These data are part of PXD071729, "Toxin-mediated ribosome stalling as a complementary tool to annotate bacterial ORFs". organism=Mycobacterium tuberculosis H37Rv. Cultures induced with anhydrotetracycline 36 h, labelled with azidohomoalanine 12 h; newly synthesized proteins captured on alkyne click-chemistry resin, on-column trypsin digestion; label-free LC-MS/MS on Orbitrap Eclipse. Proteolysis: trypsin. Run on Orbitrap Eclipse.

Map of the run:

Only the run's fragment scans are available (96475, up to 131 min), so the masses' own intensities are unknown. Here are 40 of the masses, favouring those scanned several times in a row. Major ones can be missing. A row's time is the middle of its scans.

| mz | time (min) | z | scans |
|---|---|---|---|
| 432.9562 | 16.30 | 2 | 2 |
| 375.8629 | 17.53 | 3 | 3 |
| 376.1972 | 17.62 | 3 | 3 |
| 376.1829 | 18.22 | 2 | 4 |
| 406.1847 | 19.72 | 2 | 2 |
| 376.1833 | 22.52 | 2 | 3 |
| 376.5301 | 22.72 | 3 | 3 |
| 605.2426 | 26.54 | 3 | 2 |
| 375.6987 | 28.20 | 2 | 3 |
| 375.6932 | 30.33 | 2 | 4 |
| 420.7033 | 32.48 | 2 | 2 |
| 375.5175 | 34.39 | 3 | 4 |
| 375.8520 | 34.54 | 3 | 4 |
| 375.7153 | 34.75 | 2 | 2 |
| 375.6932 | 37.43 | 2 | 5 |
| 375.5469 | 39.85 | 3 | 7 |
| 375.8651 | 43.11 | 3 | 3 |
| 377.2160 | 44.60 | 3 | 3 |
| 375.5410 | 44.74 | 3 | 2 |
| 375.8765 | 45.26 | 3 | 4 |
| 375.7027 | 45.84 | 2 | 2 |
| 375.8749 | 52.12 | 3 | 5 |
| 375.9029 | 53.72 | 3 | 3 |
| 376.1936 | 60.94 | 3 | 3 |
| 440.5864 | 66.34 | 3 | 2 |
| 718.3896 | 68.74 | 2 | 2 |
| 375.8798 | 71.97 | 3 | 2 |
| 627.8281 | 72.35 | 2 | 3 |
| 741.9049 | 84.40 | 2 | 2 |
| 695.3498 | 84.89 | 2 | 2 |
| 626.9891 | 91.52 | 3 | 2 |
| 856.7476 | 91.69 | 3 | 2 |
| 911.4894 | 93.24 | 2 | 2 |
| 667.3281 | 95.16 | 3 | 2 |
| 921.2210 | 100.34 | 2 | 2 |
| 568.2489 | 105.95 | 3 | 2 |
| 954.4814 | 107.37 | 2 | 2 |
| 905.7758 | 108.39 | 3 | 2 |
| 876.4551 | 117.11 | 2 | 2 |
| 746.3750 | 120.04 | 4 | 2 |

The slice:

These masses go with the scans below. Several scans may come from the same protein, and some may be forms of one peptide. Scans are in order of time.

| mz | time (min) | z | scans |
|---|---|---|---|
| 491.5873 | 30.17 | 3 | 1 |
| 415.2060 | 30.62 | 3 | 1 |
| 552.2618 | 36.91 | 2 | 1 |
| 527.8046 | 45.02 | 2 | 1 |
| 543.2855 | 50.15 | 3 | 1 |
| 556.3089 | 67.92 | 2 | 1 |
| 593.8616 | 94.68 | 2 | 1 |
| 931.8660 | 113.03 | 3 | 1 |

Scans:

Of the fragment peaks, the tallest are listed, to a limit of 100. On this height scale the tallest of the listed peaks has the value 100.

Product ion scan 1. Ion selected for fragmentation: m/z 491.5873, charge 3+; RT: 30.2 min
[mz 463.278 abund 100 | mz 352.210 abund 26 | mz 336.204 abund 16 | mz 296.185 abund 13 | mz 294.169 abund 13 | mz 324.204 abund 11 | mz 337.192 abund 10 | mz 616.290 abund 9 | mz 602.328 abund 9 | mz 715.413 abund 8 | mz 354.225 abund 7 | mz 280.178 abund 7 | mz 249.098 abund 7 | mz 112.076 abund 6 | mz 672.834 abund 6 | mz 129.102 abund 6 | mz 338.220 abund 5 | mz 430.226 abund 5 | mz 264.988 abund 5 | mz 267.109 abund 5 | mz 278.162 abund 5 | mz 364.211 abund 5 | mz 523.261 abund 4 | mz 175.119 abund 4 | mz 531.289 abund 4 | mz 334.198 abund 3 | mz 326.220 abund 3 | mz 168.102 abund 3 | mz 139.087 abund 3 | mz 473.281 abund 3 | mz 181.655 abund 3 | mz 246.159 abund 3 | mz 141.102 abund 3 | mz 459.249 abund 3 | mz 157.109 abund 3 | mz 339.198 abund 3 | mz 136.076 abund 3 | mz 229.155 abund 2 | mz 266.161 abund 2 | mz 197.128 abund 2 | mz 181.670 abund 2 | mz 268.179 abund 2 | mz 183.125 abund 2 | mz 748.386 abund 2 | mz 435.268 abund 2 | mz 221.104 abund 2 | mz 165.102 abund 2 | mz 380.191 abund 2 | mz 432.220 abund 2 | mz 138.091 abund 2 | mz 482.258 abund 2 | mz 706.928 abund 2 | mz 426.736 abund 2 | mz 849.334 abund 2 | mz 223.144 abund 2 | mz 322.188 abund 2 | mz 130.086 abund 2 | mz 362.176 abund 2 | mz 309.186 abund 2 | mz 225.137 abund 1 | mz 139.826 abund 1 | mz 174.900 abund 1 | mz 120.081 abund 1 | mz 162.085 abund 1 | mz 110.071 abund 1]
Peptide: KLADADADGRDVAR (prob. 90%)
Protein: Precorrin-4 C(11)-methyltransferase (cobM, P9WGB1)
Fragment assignments:
ion	m/z
y1	175.119
y2	246.159
y6++	337.192
y8++	430.226
y10++	523.261
y12++	616.290
y13++	672.834
y1-H2O	157.109
b5-NH3	482.258
Likely co-fragmented peptide: EHIAVGEAR/2 at m/z 491.26, with b2 267.109, y4 432.220, y5 531.289, y6 602.328, y7 715.413

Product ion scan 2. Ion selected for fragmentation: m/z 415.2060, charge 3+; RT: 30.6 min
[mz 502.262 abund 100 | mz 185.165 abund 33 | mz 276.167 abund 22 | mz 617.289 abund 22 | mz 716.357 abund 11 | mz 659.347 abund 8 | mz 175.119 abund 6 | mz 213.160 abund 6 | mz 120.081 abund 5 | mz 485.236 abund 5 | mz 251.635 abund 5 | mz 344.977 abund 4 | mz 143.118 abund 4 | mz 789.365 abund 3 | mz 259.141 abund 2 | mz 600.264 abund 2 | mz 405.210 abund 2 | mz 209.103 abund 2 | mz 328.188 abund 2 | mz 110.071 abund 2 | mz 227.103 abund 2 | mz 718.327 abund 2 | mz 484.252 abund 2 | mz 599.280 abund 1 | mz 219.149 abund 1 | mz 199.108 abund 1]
Peptide: FVAHAAC(+57.02)NTPR (prob. 90%)
Protein: Hydrogenobyrinate a,c-diamide synthase (cobB, P9WP97)
Fragment assignments:
ion	m/z
y1	175.119
y6	718.327
y7	789.365
a2	219.149
imm H	110.071
imm F	120.081
Likely co-fragmented peptide: IVDPETR/2 at m/z 415.23, with b2 213.160, y2 276.167, b3 328.188, y3 405.210, y4 502.262, y5 617.289, y6 716.357

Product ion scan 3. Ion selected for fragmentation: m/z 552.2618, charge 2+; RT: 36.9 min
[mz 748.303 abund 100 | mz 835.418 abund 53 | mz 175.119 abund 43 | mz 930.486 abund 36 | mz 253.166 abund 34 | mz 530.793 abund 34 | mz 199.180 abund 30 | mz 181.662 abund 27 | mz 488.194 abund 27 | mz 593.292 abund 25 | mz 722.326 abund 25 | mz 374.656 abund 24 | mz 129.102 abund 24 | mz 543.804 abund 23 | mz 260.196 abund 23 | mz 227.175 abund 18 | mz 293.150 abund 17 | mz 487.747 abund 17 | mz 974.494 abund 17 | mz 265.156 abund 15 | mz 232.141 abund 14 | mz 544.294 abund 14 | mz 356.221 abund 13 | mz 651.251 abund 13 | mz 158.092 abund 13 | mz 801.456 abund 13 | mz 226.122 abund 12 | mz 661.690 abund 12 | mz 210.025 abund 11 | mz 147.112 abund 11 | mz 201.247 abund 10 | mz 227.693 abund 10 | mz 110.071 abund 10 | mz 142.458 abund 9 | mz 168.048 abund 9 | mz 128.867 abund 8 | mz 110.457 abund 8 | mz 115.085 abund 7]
Peptide: ILEPSC(+57.02)GDGR (prob. 99%)
Protein: site-specific DNA-methyltransferase (adenine-specific) (Rv3263, P96868)
Fragment assignments:
ion	m/z
y1	175.119
y2	232.141
y6	651.251
y7	748.303
y7++	374.656
b2	227.175
b3	356.221
y1-NH3	158.092
a2	199.180

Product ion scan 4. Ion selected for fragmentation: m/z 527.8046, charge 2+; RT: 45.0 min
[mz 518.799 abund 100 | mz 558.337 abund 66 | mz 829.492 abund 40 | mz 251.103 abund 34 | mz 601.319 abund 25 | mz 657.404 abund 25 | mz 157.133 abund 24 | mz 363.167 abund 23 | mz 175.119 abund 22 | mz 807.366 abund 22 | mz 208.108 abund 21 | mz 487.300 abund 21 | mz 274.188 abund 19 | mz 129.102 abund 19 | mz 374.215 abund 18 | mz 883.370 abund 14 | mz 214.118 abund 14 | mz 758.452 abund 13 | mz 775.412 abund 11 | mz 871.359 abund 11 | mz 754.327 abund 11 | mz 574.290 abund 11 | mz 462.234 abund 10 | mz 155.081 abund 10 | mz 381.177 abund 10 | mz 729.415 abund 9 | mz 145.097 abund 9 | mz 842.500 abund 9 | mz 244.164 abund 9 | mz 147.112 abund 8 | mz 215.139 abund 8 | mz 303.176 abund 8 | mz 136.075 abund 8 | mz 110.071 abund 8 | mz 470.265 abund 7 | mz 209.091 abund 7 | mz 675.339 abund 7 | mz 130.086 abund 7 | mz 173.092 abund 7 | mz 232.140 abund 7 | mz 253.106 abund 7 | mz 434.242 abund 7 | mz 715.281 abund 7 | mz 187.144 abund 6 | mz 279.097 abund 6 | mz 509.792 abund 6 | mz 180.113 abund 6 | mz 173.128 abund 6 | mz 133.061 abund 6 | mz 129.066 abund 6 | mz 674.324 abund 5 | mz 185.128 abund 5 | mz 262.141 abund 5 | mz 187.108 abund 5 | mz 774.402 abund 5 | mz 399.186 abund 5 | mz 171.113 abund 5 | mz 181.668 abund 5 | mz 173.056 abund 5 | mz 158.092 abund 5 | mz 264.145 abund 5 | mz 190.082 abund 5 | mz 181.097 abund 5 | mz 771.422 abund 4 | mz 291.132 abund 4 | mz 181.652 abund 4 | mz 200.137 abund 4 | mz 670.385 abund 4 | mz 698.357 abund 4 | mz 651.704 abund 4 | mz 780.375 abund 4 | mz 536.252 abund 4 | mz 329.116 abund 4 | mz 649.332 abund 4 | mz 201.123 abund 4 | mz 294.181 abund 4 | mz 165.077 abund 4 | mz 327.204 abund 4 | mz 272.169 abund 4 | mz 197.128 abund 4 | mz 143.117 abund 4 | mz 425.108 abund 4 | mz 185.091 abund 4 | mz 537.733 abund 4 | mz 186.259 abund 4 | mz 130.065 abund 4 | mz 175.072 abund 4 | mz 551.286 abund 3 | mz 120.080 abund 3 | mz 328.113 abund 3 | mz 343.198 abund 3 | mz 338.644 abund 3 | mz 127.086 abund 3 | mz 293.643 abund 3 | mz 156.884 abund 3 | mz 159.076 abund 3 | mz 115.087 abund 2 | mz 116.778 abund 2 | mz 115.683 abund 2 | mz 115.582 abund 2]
Peptide: QPATVAIAAGR (prob. 99%)
Protein: Hydrogenobyrinate a,c-diamide synthase (cobB, P9WP97)
Fragment assignments:
ion	m/z
y1	175.119
y2	232.140
y3	303.176
y4	374.215
y5	487.300
y6	558.337
y7	657.404
y8	758.452
y9	829.492
y1-NH3	158.092
b2-H2O	208.108
b2-NH3	209.091
b4-NH3	381.177
b6-NH3	551.286
parent-H2O++	518.799
ATVA internal	343.198
Likely co-fragmented peptide: VNIKPLEDK/2 at m/z 528.31, with y1 147.112, b2 214.118, y2 262.141, b3 327.204, y5 601.319, y6 729.415, y7 842.500

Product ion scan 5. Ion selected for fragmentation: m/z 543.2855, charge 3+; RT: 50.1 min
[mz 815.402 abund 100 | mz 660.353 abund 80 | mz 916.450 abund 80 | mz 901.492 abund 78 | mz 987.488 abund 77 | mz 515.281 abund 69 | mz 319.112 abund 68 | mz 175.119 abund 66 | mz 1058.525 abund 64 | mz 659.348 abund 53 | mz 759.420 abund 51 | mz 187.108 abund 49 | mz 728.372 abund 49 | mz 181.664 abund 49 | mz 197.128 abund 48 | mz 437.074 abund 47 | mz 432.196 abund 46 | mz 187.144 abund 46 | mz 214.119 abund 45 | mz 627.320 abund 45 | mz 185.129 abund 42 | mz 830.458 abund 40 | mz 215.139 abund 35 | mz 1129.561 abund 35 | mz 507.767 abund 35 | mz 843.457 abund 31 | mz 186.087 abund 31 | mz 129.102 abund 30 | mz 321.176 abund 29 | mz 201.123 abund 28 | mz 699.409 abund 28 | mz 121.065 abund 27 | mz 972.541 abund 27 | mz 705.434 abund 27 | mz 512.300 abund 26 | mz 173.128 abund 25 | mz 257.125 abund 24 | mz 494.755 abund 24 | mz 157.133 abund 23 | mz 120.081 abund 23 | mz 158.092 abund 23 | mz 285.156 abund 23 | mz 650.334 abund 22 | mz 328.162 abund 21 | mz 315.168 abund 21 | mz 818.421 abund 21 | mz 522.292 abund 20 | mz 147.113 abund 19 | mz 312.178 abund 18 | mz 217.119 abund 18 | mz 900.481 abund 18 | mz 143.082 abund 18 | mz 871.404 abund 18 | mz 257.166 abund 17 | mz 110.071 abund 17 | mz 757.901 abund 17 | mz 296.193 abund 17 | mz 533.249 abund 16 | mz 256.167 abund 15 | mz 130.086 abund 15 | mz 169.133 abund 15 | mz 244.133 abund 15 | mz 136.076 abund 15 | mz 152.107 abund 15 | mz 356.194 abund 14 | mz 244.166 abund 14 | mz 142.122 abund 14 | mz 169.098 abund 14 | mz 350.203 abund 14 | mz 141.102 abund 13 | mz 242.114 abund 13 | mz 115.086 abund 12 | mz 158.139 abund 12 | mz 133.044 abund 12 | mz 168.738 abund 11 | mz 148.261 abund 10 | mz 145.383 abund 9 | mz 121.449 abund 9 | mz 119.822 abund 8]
Peptide: LTVNAAAATSTDTVHR (prob. 99%)
Protein: site-specific DNA-methyltransferase (adenine-specific) (Rv3263, P96868)
Fragment assignments:
ion	m/z
y1	175.119
y2	312.178
y4	512.300
y5	627.320
y6	728.372
y7	815.402
y8	916.450
y9	987.488
y10	1058.525
y11	1129.561
b2	215.139
b10	900.481
y1-NH3	158.092
b2-H2O	197.128
a2	187.144
AAA internal	214.119
NAA internal	257.125
VNA internal	285.156
TVN internal	315.168
NAAA internal	328.162
VNAA internal	356.194
imm H	110.071

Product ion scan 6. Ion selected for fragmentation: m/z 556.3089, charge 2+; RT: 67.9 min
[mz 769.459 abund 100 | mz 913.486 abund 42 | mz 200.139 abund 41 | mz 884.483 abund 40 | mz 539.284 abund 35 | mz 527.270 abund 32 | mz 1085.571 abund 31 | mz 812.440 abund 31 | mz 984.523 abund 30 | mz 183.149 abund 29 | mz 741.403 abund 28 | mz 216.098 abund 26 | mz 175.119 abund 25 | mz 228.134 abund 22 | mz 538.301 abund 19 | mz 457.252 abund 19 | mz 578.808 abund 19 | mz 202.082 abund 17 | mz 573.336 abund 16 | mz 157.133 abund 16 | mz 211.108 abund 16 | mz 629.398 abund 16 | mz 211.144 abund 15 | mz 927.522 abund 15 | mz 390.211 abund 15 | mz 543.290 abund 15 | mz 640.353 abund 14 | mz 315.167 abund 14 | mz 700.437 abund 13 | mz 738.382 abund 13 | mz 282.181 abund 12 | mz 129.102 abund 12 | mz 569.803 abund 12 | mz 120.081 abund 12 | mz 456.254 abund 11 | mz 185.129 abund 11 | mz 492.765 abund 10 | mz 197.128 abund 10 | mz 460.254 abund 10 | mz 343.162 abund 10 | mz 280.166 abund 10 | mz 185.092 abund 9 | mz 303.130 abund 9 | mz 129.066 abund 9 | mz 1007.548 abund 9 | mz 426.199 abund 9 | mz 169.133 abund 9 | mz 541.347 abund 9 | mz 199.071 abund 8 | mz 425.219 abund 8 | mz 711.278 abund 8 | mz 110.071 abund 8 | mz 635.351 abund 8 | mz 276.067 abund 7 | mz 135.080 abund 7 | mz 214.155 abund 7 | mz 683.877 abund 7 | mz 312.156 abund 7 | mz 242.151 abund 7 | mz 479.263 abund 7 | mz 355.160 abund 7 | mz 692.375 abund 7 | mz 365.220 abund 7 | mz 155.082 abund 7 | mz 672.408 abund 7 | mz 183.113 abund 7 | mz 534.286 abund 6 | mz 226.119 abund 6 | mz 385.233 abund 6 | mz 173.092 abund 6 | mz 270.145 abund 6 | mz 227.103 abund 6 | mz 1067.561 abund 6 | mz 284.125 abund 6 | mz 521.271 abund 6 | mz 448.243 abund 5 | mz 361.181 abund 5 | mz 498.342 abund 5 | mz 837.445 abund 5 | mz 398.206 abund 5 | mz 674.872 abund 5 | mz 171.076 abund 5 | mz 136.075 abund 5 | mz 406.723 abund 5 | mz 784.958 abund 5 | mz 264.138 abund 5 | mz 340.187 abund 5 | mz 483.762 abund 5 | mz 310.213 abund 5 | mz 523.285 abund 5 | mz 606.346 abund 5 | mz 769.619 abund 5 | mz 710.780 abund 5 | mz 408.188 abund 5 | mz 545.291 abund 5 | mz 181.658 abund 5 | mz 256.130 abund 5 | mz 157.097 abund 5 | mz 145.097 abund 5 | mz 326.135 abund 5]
Peptide: NLDPVLVGER (prob. 99%)
Protein: Hydrogenobyrinate a,c-diamide synthase (cobB, P9WP97)
Fragment assignments:
ion	m/z
y1	175.119
y3	361.181
y4	460.254
y5	573.336
y6	672.408
y7	769.459
y7++	385.233
y8	884.483
b2	228.134
b3	343.162
b5	539.284
b2-NH3	211.108
b3-NH3	326.135
b5-H2O	521.271
a2	200.139
a3	315.167
PVL internal	310.213
DPV internal	312.156

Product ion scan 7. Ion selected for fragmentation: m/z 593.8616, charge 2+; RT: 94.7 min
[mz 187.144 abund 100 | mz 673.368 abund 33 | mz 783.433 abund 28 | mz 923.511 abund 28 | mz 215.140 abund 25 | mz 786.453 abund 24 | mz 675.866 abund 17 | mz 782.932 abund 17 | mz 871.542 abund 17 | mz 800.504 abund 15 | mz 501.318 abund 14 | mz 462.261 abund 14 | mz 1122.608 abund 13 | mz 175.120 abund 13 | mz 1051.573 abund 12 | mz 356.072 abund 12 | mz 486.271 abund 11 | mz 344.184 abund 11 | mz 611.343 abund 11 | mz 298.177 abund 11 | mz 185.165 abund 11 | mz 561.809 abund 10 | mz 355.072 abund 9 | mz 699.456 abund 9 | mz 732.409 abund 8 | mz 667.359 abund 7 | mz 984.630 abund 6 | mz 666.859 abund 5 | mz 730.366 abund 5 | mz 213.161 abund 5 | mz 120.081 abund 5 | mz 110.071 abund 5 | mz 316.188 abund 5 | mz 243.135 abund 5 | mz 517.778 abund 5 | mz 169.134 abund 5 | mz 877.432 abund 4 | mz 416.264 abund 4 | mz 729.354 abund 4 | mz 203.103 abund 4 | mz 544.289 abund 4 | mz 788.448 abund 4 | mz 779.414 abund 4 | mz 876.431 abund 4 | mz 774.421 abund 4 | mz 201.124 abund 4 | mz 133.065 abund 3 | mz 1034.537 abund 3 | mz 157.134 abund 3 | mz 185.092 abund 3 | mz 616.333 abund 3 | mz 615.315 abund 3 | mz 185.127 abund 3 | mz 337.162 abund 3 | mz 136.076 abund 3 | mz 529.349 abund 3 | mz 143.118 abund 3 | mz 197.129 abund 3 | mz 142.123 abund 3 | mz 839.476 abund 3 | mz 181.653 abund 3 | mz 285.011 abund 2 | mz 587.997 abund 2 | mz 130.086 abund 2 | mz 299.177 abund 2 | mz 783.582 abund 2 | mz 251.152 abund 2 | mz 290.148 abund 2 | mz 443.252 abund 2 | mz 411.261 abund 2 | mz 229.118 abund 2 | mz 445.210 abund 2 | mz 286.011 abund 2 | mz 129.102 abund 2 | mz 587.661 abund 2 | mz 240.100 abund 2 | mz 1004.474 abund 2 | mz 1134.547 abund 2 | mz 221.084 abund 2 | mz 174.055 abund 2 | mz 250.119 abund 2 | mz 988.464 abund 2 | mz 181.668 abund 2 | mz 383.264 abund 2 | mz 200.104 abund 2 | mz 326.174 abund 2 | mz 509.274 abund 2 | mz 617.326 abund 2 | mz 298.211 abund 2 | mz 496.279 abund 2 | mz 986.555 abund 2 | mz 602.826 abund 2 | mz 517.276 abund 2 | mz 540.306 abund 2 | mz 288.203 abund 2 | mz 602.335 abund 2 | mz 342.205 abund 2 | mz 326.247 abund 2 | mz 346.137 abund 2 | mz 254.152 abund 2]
Peptide: TTIATGLIGALR (prob. 90%)
Protein: Hydrogenobyrinate a,c-diamide synthase (cobB, P9WP97)
Fragment assignments:
ion	m/z
y1	175.120
y2	288.203
y4	416.264
y5	529.349
y7	699.456
y8	800.504
y9	871.542
y10	984.630
b2	203.103
b3	316.188
b2-H2O	185.092
b3-H2O	298.177
Likely co-fragmented peptide: TLTLEVAQHLGDNLVR/3 at m/z 593.66, with b2 215.140, y4 501.318, y6 673.368, y7 786.453, y8 923.511, y9 1051.573, y10 1122.608

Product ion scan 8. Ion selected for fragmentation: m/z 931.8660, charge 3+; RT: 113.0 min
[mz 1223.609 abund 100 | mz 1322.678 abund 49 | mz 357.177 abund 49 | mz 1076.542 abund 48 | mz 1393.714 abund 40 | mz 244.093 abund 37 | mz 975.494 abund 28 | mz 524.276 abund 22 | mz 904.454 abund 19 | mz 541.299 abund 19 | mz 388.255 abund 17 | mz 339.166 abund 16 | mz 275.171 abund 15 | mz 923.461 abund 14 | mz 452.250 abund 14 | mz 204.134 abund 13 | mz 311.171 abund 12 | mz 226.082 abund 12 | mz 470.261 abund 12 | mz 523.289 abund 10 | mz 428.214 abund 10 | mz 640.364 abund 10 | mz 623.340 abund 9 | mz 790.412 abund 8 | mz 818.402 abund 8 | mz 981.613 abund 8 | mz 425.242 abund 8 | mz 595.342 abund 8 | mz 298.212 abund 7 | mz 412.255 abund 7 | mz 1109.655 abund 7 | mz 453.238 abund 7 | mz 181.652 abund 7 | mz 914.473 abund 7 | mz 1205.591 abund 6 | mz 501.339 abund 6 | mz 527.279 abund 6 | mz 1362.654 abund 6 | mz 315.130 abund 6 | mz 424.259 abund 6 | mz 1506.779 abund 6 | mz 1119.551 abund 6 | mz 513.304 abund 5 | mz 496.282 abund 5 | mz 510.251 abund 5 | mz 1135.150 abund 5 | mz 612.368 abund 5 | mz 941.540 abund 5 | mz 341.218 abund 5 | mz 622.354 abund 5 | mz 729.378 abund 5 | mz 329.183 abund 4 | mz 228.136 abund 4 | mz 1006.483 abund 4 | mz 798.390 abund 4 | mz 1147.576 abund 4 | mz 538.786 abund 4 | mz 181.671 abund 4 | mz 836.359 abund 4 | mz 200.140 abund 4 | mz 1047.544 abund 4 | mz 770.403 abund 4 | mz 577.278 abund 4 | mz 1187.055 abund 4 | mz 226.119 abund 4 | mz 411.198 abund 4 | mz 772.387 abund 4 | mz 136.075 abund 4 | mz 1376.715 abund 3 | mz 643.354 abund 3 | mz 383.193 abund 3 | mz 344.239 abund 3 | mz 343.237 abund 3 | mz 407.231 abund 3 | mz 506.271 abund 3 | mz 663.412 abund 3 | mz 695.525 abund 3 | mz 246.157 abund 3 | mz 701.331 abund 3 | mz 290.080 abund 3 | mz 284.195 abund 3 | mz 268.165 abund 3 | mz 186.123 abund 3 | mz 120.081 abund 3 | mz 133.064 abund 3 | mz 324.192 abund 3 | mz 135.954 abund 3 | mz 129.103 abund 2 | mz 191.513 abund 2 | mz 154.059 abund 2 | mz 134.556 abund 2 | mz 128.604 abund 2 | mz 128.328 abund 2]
Peptide: unidentified

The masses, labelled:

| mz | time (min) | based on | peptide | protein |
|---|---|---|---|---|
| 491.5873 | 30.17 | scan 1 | KLADADADGRDVAR | cobM |
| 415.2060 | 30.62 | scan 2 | FVAHAAC(+57.02)NTPR | cobB |
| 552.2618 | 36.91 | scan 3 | ILEPSC(+57.02)GDGR | site-specific DNA-methyltransferase (adenine-specific) (P96868) |
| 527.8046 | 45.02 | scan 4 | QPATVAIAAGR | cobB |
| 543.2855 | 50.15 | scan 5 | LTVNAAAATSTDTVHR | site-specific DNA-methyltransferase (adenine-specific) (P96868) |
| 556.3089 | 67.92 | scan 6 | NLDPVLVGER | cobB |
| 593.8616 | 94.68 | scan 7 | TTIATGLIGALR | cobB |
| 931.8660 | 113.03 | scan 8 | unknown | - |

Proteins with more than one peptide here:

- Scans 2, 4, 6 and 7: 4 peptides of Hydrogenobyrinate a,c-diamide synthase (cobB, P9WP97). These scans cover residues 18-29, 60-69, 252-262 and 446-456 of its 457 residues.
- Scans 3 and 5: 2 peptides of site-specific DNA-methyltransferase (adenine-specific) (Rv3263, P96868). These scans cover residues 64-73 and 422-437 of its 553 residues.